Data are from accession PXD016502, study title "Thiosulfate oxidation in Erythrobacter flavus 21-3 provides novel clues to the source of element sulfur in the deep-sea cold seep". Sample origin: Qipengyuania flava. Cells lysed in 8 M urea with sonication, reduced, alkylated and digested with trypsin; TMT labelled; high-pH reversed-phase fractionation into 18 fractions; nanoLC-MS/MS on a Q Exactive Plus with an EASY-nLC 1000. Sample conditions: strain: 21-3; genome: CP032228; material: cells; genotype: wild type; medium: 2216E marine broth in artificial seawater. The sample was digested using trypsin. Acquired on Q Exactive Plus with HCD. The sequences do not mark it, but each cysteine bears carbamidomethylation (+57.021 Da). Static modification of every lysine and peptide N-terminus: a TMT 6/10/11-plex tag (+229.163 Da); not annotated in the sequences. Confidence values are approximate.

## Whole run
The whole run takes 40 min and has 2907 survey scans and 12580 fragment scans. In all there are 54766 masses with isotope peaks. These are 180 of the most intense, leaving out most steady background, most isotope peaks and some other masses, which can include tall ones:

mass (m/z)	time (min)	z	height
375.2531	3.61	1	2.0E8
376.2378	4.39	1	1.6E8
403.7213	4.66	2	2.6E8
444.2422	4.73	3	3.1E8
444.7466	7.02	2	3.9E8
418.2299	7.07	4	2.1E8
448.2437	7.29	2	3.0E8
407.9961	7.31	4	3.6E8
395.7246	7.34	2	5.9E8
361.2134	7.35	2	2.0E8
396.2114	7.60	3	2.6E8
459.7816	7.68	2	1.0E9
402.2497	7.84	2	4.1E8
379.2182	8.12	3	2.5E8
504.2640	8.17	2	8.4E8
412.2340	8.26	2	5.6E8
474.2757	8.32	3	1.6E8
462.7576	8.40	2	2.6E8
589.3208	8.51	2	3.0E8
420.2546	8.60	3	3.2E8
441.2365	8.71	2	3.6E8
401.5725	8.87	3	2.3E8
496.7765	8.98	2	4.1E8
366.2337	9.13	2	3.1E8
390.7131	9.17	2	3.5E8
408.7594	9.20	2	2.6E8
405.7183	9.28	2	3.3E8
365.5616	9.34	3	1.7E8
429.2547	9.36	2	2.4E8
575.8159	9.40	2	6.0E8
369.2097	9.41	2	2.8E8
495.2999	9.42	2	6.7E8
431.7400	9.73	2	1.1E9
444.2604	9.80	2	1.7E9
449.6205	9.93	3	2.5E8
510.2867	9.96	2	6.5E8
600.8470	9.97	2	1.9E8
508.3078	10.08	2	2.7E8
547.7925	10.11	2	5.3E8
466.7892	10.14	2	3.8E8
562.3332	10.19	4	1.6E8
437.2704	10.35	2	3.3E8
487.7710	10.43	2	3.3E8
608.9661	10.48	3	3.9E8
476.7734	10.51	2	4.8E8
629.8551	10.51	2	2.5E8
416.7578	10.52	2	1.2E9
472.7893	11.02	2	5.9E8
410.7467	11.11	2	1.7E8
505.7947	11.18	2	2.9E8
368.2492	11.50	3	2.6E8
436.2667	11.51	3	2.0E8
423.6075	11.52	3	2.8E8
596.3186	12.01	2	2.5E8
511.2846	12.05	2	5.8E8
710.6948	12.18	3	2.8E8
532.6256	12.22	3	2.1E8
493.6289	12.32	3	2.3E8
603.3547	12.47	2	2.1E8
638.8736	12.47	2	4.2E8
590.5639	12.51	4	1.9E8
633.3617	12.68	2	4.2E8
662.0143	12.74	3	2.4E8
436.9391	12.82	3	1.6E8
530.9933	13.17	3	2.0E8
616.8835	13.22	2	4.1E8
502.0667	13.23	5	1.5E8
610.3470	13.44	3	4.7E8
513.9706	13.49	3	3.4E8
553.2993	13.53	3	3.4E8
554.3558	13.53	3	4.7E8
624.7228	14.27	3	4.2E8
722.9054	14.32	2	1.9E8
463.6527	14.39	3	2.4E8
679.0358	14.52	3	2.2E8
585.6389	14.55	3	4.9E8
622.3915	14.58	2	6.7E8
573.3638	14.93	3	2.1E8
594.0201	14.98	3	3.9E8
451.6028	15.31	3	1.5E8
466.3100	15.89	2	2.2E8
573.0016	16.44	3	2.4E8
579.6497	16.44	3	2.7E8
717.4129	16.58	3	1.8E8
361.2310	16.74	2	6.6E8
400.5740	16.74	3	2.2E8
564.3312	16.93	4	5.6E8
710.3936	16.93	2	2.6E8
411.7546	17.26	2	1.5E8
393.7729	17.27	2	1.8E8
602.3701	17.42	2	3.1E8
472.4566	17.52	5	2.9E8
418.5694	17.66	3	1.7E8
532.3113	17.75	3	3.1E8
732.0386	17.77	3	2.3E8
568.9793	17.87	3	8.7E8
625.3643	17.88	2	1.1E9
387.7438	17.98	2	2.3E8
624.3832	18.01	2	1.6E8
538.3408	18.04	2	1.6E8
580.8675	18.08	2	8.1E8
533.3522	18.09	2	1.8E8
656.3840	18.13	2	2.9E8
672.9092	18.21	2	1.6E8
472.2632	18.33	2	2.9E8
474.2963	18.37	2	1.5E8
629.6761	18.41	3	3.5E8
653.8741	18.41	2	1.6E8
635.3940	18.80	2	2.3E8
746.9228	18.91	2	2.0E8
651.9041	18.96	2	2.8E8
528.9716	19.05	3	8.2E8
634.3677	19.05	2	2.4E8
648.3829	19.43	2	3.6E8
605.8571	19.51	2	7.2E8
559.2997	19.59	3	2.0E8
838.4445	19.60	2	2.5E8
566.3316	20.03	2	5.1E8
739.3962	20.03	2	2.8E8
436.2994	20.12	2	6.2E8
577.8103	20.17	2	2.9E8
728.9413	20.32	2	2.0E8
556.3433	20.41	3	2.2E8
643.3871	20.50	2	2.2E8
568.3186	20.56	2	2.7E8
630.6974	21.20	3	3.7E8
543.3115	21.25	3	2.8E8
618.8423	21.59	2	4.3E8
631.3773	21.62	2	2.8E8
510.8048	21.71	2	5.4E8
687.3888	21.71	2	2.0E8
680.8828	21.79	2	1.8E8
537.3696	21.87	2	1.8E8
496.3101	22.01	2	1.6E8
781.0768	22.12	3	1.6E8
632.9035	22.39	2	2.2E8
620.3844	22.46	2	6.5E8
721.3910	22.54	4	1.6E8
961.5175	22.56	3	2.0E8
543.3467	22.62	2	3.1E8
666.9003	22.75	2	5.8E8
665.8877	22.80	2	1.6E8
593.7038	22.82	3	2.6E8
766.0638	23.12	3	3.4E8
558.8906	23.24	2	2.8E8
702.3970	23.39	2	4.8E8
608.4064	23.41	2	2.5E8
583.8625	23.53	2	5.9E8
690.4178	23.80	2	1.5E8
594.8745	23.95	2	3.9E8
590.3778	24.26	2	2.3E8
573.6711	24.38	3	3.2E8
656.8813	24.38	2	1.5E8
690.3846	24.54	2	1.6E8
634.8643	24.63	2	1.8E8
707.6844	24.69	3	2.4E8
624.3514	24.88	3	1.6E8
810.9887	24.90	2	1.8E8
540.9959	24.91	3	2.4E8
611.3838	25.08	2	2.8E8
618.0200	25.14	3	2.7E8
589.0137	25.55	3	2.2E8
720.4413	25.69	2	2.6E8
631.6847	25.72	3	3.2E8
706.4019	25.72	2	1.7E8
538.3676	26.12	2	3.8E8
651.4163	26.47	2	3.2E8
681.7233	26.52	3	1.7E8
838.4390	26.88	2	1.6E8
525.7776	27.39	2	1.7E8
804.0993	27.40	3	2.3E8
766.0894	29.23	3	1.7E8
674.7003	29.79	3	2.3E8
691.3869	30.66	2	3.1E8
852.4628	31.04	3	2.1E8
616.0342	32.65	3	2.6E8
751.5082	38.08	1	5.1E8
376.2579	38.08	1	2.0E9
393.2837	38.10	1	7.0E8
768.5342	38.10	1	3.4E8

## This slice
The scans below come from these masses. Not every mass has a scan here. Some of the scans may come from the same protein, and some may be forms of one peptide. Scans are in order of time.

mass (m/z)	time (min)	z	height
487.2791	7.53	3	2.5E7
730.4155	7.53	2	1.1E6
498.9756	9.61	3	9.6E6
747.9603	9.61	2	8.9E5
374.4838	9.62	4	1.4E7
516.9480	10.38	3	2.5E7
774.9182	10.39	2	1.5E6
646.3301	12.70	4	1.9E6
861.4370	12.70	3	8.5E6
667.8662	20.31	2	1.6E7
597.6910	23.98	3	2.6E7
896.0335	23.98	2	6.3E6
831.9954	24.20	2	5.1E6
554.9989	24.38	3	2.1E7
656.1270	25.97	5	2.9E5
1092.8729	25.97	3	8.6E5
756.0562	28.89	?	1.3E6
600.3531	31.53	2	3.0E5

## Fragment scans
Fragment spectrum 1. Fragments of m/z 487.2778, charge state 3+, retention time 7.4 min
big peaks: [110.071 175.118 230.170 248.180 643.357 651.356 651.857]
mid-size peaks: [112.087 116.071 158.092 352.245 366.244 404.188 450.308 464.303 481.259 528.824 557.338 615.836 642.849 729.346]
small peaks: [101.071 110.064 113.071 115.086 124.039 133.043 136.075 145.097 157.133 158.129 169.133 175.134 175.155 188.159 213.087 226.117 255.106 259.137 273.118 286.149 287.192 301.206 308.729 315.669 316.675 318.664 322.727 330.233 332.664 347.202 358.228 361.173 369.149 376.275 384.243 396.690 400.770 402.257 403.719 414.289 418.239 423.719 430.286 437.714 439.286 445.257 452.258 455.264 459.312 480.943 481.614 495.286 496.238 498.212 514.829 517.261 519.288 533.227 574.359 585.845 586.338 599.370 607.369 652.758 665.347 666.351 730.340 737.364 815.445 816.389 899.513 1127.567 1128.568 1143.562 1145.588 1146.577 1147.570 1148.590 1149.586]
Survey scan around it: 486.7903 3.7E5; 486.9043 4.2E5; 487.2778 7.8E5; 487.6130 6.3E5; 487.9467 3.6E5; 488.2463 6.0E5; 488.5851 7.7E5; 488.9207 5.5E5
Candidate peptides: {"GKSPVEGGDR": 0.99}
Annotated peaks:
y1: 175.118
y4: 404.188
y5: 533.227
y7: 729.346
y8: 816.389
b1: 287.192
b2++: 322.727
b3++: 366.244
b5++: 464.303
b6++: 528.824
b7++: 557.338
b8++: 585.845
b9++: 643.357
y1-NH3: 158.092
y2-NH3: 273.118
imm R-NH3: 112.087
whole tag: 230.170

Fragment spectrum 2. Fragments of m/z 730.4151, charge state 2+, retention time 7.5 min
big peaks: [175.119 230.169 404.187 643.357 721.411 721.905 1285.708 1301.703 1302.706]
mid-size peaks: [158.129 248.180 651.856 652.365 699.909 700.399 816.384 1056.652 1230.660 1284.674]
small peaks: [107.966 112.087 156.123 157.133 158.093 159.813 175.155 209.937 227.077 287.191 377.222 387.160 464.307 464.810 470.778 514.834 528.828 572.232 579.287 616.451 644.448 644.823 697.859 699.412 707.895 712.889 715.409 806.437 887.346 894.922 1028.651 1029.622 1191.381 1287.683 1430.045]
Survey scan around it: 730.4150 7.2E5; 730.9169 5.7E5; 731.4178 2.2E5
Same neutral mass as scan 1, at another charge and at about the same time. Recurring here: that scan's b1, b5++, b6++, b9++, y1, y4 and y8.
Candidate peptides: {"GKSPVEGGDR": 0.90}
Annotated peaks:
y1: 175.119
y4: 404.187
y8: 816.384
b1: 287.191
b2: 644.448
b5++: 464.307
b6: 1056.652
b6++: 528.828
b9: 1285.708
b9++: 643.357
y1-NH3: 158.093
y4-NH3: 387.160
a2: 616.451
a6: 1028.651
prec-H2O++: 721.411
prec-NH3++: 721.905
imm R-NH3: 112.087
whole tag: 230.169
b5++ 13C: 464.810

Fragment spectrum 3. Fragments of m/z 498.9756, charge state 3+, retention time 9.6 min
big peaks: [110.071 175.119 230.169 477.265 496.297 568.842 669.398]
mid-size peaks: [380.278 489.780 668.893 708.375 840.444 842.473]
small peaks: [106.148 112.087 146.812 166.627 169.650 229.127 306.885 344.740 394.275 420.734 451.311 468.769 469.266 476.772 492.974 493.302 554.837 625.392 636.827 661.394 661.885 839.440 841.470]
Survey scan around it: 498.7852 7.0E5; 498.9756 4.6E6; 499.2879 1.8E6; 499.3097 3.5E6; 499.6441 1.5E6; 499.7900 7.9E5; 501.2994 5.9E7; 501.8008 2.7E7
Candidate peptides: {"TKVPDHIAR": 0.99}
Annotated peaks:
y1: 175.119
y4: 496.297
y6: 708.375
b2++: 344.740
b3++: 394.275
b6++: 568.842
b7++: 625.392
y2-NH3: 229.127
prec-H2O+++: 492.974
prec-NH3+++: 493.302
imm H: 110.071
imm R-NH3: 112.087
whole tag: 230.169

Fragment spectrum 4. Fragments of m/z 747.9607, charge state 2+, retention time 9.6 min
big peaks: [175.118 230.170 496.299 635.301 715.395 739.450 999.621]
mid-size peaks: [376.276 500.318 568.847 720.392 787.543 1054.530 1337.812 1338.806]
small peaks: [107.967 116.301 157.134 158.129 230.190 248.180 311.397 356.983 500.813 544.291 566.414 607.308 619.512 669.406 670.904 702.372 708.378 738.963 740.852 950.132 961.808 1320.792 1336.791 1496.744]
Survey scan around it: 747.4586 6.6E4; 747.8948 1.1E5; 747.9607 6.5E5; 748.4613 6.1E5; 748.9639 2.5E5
The same neutral mass as scan 3, at another charge and at about the same time. The peaks in common include that scan's b6++, y1, y4 and y6.
Candidate peptides: {"TKVPDHIAR": 0.90}
Annotated peaks:
y1: 175.118
y4: 496.299
y6: 708.378
b3: 787.543
b5: 999.621
b5++: 500.318
b6++: 568.847
b8: 1320.792
prec-H2O++: 738.963
prec-NH3++: 739.450
whole tag: 230.170

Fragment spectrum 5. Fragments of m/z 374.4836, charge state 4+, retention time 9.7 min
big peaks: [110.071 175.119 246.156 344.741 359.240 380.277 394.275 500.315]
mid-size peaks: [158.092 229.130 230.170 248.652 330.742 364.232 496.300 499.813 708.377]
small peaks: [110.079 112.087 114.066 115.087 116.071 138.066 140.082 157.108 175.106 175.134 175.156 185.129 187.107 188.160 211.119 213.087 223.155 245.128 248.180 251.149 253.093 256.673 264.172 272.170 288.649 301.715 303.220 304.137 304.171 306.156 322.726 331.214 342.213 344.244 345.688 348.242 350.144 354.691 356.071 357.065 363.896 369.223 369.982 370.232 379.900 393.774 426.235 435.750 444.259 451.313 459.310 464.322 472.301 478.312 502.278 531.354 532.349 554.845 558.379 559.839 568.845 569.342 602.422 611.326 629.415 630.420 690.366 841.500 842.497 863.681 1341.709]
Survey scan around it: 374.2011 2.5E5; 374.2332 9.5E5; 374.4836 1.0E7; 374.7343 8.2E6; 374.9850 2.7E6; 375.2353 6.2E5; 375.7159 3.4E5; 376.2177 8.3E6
The same neutral mass as scan 3, in a different charge state and at about the same time. Shared peaks include scan 3's b2++, b3++, b6++, y1, y4 and y6.
Candidate peptides: {"TKVPDHIAR": 0.99}
Annotated peaks:
y1: 175.119
y2: 246.156
y3: 359.240
y4: 496.300
y4++: 248.652
y5: 611.326
y6: 708.377
y6++: 354.691
b1: 331.214
b2++: 344.741
b3++: 394.275
b5++: 500.315
b6++: 568.845
y1-H2O: 157.108
y1-NH3: 158.092
y2-NH3: 229.130
y3-NH3: 342.213
y6-H2O: 690.366
y6-H2O++: 345.688
b6-H2O++: 559.839
a1: 303.220
prec-H2O++++: 369.982
int(IA): 185.129
int(PD): 213.087
int(HI-CO): 223.155
int(HI): 251.149
int(DH): 253.093
int(PDH): 350.144
imm H: 110.071
imm R-NH3: 112.087
whole tag: 230.170
prec-H2O++++ 13C: 370.232

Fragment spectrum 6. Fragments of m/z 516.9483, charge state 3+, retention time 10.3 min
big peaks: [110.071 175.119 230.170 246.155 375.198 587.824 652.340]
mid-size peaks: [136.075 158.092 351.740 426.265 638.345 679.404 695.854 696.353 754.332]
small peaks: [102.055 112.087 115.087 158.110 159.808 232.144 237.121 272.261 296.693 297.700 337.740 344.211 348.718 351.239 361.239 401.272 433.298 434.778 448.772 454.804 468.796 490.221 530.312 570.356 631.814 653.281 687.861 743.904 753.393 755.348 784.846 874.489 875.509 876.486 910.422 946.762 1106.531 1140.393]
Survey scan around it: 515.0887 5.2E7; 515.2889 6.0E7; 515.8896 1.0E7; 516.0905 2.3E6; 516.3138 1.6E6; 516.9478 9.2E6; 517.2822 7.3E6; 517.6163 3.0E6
Candidate peptides: {"GRPVGVTYDEAR": 0.99}
Annotated peaks:
y1: 175.119
y2: 246.155
y3: 375.198
y4: 490.221
y5: 653.281
y6: 754.332
y8: 910.422
y10: 1106.531
y11++: 631.814
b5++: 348.718
b7++: 448.772
b8++: 530.312
b9++: 587.824
b10++: 652.340
b11++: 687.861
y1-NH3: 158.092
b2-NH3: 426.265
b5-NH3: 679.404
imm E: 102.055
imm R-NH3: 112.087
imm Y: 136.075
whole tag: 230.170

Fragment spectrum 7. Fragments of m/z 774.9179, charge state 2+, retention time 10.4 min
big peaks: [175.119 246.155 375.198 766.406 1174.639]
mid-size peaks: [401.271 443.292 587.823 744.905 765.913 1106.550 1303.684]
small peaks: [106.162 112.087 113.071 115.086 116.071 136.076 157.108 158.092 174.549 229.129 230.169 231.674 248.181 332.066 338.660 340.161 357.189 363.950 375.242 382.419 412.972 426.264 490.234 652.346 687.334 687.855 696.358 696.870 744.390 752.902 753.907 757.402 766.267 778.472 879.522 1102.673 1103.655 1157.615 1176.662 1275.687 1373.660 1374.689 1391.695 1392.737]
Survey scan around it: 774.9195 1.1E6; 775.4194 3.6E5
The same neutral mass as scan 6, at another charge and at about the same time. Shared peaks include that scan's b9++, b10++, y1, y2, y3 and y10.
Candidate peptides: {"GRPVGVTYDEAR": 0.90}
Annotated peaks:
y1: 175.119
y2: 246.155
y3: 375.198
y10: 1106.550
b2: 443.292
b9: 1174.639
b9++: 587.823
b10: 1303.684
b10++: 652.346
y1-H2O: 157.108
y1-NH3: 158.092
y2-NH3: 229.129
y3-H2O: 357.189
b2-NH3: 426.264
b6-NH3: 778.472
b7-NH3: 879.522
b9-NH3: 1157.615
a10: 1275.687
prec-H2O++: 765.913
prec-NH3++: 766.406
imm R-NH3: 112.087
imm Y: 136.076
whole tag: 230.169

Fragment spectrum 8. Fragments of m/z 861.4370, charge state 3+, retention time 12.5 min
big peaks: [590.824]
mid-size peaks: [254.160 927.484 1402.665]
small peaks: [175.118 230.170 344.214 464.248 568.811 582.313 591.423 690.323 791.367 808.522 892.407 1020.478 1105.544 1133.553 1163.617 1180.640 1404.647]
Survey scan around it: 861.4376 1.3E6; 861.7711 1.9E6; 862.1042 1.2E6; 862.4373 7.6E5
Candidate peptides: {"NSSGDTTQLPGDPRPPSTAPTTR": 0.90}
Annotated peaks:
y1: 175.118
y9: 927.484
y9++: 464.248
y11: 1180.640
y11++: 590.824
b1: 344.214
b5: 690.323
b6: 791.367
b7: 892.407
b8: 1020.478
b9: 1133.553
b12: 1402.665
y11-NH3: 1163.617
y11-NH3++: 582.313
int(PR): 254.160
whole tag: 230.170

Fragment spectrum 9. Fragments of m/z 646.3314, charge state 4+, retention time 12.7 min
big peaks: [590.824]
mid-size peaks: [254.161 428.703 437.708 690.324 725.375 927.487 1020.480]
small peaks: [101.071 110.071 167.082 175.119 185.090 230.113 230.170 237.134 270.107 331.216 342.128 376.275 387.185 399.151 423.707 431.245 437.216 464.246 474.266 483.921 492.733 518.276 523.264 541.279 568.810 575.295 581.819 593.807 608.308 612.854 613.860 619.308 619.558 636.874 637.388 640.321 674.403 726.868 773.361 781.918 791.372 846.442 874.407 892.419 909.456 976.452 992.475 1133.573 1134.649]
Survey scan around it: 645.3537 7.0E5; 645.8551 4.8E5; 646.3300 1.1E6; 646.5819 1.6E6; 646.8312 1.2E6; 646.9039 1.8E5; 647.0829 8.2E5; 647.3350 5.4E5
Same neutral mass as scan 8, at another charge and at about the same time. The peaks in common include that scan's b5, b6, b7, b8, y1, y9, y9++ and y11++.
Candidate peptides: {"NSSGDTTQLPGDPRPPSTAPTTR": 0.99}
Annotated peaks:
y1: 175.119
y4: 474.266
y9: 927.487
y9++: 464.246
y11++: 590.824
y14++: 725.375
y14+++: 483.921
y15++: 781.918
b2: 431.245
b3: 518.276
b4: 575.295
b5: 690.324
b6: 791.372
b7: 892.419
b8: 1020.480
y11-H2O++: 581.819
b6-H2O: 773.361
b7-H2O: 874.407
int(PS-H2O): 167.082
int(PS): 185.090
int(TQ): 230.113
int(PR): 254.161
int(PGD): 270.107
int(PGDPR): 523.264
imm Q: 101.071
whole tag: 230.170

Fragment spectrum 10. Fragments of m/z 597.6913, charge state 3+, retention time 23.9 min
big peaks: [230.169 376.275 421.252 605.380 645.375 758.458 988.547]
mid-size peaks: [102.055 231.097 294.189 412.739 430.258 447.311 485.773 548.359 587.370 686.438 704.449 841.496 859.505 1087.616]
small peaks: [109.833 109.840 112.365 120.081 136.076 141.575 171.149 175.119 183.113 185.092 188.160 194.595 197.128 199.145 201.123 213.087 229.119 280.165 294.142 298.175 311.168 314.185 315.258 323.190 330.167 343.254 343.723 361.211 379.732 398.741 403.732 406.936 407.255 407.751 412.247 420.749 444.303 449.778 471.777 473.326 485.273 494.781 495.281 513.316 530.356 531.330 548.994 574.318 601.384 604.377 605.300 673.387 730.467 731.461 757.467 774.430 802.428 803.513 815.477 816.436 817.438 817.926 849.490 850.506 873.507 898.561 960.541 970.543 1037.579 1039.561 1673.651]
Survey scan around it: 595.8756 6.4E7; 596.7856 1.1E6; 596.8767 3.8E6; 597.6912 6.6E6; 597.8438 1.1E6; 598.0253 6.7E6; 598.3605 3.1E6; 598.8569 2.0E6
Candidate peptides: {"LTSNLTEVVGTAK": 0.99}
Annotated peaks:
y1: 376.275
y2: 447.311
y3: 548.359
y4: 605.380
y5: 704.449
y6: 803.513
b1: 343.254
b2: 444.303
b3: 531.330
b4: 645.375
b5: 758.458
b6: 859.505
b7: 988.547
b8: 1087.616
y4-H2O: 587.370
y4-H2O++: 294.189
y5-H2O: 686.438
y5-H2O++: 343.723
b6-H2O: 841.496
b7-H2O: 970.543
a1: 315.258
a5: 730.467
int(VV-CO): 171.149
int(VV): 199.145
int(EV-CO): 201.123
int(TE-H2O): 213.087
int(EV): 229.119
int(TE): 231.097
int(TEV): 330.167
imm E: 102.055
whole tag: 230.169

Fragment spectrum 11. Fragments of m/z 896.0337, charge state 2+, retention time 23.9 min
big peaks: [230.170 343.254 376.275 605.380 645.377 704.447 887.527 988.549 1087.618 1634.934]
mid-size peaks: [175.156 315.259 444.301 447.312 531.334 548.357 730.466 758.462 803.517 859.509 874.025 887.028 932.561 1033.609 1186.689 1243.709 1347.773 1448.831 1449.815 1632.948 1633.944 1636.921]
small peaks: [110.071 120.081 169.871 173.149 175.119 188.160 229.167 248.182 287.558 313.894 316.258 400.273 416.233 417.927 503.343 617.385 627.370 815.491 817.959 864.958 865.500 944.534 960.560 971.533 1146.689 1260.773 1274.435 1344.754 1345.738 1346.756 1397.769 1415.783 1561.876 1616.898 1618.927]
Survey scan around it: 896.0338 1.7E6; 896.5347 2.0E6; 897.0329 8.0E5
The same neutral mass as scan 10, in a different charge state and at about the same time. Shared peaks include scan 10's b7, b8, y1, y2, y3, y4, y5 and y6.
Candidate peptides: {"LTSNLTEVVGTAK": 0.99}
Annotated peaks:
y1: 376.275
y2: 447.312
y3: 548.357
y4: 605.380
y5: 704.447
y6: 803.517
y7: 932.561
y8: 1033.609
y9: 1146.689
y11: 1347.773
b1: 343.254
b2: 444.301
b3: 531.334
b4: 645.377
b5: 758.462
b6: 859.509
b7: 988.549
b8: 1087.618
b9: 1186.689
b10: 1243.709
b11: 1344.754
b12: 1415.783
b4-H2O: 627.370
b12-H2O: 1397.769
a1: 315.259
a3: 503.343
a4: 617.385
a5: 730.466
a7: 960.560
prec-H2O++: 887.028
prec-NH3++: 887.527
whole tag: 230.170

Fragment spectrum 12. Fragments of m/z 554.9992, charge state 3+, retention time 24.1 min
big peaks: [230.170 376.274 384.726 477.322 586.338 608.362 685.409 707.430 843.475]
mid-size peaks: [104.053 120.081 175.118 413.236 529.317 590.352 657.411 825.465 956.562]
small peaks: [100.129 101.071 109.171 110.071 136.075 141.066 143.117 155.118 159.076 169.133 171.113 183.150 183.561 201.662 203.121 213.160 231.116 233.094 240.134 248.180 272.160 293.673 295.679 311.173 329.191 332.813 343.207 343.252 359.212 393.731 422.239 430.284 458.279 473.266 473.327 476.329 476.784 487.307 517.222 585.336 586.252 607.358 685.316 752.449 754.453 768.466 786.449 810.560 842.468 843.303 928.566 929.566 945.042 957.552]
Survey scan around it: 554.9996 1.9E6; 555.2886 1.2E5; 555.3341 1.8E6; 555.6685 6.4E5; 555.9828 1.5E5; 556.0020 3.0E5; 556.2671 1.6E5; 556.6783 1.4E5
Candidate peptides: {"EVAGVTGLVMTK": 0.99}
Annotated peaks:
y1: 376.274
y2: 477.322
y3: 608.362
y4: 707.430
b1: 359.212
b2: 458.279
b3: 529.317
b4: 586.338
b5: 685.409
b6: 786.449
b7: 843.475
b8: 956.562
y3-H2O: 590.352
y3-H2O++: 295.679
b7-H2O: 825.465
a2: 430.284
a5: 657.411
a8: 928.566
int(TG-H2O): 141.066
int(VA-CO): 143.117
int(TG): 159.076
int(VA): 171.113
int(VM-CO): 203.121
int(LV): 213.160
int(VM): 231.116
int(MT): 233.094
int(TGL): 272.160
imm M: 104.053
whole tag: 230.170
a8 13C: 929.566

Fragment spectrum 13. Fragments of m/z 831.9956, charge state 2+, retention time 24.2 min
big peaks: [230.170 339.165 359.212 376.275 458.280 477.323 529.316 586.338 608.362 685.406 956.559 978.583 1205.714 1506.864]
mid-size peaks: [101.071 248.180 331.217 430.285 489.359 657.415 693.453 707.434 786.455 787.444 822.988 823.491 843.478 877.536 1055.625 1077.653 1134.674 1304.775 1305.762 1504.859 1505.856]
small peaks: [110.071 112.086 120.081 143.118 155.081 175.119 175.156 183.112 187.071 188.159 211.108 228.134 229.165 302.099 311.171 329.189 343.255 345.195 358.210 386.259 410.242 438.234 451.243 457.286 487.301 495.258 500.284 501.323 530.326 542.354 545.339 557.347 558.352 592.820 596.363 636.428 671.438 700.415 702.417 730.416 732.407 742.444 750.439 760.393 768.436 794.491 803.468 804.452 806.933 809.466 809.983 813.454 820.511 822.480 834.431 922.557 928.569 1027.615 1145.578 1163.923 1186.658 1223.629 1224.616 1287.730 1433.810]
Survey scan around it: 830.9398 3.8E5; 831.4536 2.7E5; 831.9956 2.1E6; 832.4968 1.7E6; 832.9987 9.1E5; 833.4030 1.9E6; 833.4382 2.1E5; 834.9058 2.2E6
Same neutral mass as scan 12, at another charge and at about the same time. Shared peaks include scan 12's b5, b6, b7, b8, y1, y2, y3 and y4.
Candidate peptides: {"EVAGVTGLVMTK": 0.99}
Annotated peaks:
y1: 376.275
y2: 477.323
y3: 608.362
y4: 707.434
y5: 820.511
y6: 877.536
y7: 978.583
y8: 1077.653
y9: 1134.674
y10: 1205.714
y11: 1304.775
b1: 359.212
b2: 458.280
b3: 529.316
b4: 586.338
b5: 685.406
b6: 786.455
b7: 843.478
b8: 956.559
b9: 1055.625
b10: 1186.658
y8-H2O++: 530.326
a1: 331.217
a2: 430.285
a3: 501.323
a5: 657.415
a8: 928.569
prec-H2O++: 822.988
int(VAG): 228.134
whole tag: 230.170
prec-H2O++ 13C: 823.491

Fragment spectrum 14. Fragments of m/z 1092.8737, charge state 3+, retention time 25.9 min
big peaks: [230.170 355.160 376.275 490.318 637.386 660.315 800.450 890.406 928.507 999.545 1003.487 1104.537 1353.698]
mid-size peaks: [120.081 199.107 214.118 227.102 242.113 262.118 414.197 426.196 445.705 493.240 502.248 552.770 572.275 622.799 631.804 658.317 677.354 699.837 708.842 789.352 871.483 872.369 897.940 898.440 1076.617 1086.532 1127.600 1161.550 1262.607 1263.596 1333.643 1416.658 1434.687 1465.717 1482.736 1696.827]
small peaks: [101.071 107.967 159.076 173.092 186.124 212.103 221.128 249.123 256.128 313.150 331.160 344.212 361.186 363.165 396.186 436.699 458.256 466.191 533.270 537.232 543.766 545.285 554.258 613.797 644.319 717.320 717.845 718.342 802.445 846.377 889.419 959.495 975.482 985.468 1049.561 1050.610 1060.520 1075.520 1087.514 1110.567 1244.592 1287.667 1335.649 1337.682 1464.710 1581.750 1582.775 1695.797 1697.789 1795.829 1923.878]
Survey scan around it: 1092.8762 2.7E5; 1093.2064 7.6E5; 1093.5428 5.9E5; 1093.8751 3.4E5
Candidate peptides: {"NNSDETITGTATFNVEPEQAGAYFNK": 0.99}
Annotated peaks:
y1: 376.275
y2: 490.318
y3: 637.386
y4: 800.450
y5: 871.483
y6: 928.507
y7: 999.545
y8: 1127.600
y10: 1353.698
y10++: 677.354
y11: 1482.736
b1: 344.212
b2: 458.256
b3: 545.285
b4: 660.315
b5: 789.352
b6: 890.406
b7: 1003.487
b8: 1104.537
b9: 1161.550
b10: 1262.607
b11: 1333.643
b12: 1434.687
b13: 1581.750
b14: 1695.797
y8-NH3: 1110.567
y11-H2O: 1464.710
y11-NH3: 1465.717
b7-H2O: 985.468
b8-H2O: 1086.532
b8-NH3: 1087.514
b10-H2O: 1244.592
int(TG): 159.076
int(TA): 173.092
int(NV-CO): 186.124
int(EP-CO): 199.107
int(NV): 214.118
int(TF-CO): 221.128
int(EP): 227.102
int(TF): 249.123
int(FN): 262.118
int(TGTA): 331.160
int(PEQ): 355.160
int(FNV): 361.186
int(TFN): 363.165
int(PEQA): 426.196
int(PEQAGA): 554.258
imm Q: 101.071
imm F: 120.081
whole tag: 230.170

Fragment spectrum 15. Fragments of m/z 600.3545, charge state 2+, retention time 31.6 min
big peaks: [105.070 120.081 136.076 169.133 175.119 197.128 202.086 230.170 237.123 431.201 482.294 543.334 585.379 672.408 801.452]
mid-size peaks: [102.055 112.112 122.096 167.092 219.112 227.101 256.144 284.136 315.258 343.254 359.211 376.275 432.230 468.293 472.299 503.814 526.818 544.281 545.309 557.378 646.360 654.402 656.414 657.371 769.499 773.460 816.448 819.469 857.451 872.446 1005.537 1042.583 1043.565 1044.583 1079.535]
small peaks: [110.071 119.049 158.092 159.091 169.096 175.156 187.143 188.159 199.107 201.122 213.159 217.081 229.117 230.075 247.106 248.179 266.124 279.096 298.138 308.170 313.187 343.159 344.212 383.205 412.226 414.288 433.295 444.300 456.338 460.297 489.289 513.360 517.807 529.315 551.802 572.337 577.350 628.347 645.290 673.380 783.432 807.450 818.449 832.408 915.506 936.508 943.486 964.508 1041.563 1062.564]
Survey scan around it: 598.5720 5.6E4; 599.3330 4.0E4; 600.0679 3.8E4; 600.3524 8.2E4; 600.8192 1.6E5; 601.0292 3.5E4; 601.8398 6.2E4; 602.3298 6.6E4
Candidate peptides: none found

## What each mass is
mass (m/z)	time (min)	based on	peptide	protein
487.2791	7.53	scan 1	GKSPVEGGDR	Sorbosone dehydrogenase family protein (A0A5P6NBX1)
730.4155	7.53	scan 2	GKSPVEGGDR	Sorbosone dehydrogenase family protein (A0A5P6NBX1)
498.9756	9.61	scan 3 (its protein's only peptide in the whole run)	TKVPDHIAR	coq7 (rests on one peptide)
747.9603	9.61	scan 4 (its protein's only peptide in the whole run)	TKVPDHIAR	coq7 (rests on one peptide)
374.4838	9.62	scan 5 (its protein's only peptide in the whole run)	TKVPDHIAR	coq7 (rests on one peptide)
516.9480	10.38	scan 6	GRPVGVTYDEAR	Sorbosone dehydrogenase family protein (A0A5P6NBX1)
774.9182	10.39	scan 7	GRPVGVTYDEAR	Sorbosone dehydrogenase family protein (A0A5P6NBX1)
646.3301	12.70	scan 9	NSSGDTTQLPGDPRPPSTAPTTR	Sorbosone dehydrogenase family protein (A0A5P6NBX1)
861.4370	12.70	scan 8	NSSGDTTQLPGDPRPPSTAPTTR	Sorbosone dehydrogenase family protein (A0A5P6NBX1)
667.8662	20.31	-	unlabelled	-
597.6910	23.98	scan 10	LTSNLTEVVGTAK	ftsY
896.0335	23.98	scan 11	LTSNLTEVVGTAK	ftsY
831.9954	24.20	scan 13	EVAGVTGLVMTK	ftsY
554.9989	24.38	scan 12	EVAGVTGLVMTK	ftsY
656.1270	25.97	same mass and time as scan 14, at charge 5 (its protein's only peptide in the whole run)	NNSDETITGTATFNVEPEQAGAYFNK	ctaG (rests on one peptide)
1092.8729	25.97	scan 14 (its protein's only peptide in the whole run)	NNSDETITGTATFNVEPEQAGAYFNK	ctaG (rests on one peptide)
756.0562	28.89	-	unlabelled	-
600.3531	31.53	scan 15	unlabelled	-

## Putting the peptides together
- Scans 1, 2, 6, 7, 8 and 9: 3 peptides of Sorbosone dehydrogenase family protein (D0Y83_04835, A0A5P6NBX1, Qipengyuania flava). These scans cover residues 115-124, 400-411 and 436-458 of its 458 residues.
- Scans 10, 11, 12 and 13: 2 peptides of Signal recognition particle receptor FtsY (ftsY, A0A222EW44, Qipengyuania flava). These scans cover residues 22-34 and 248-259 of its 308 residues.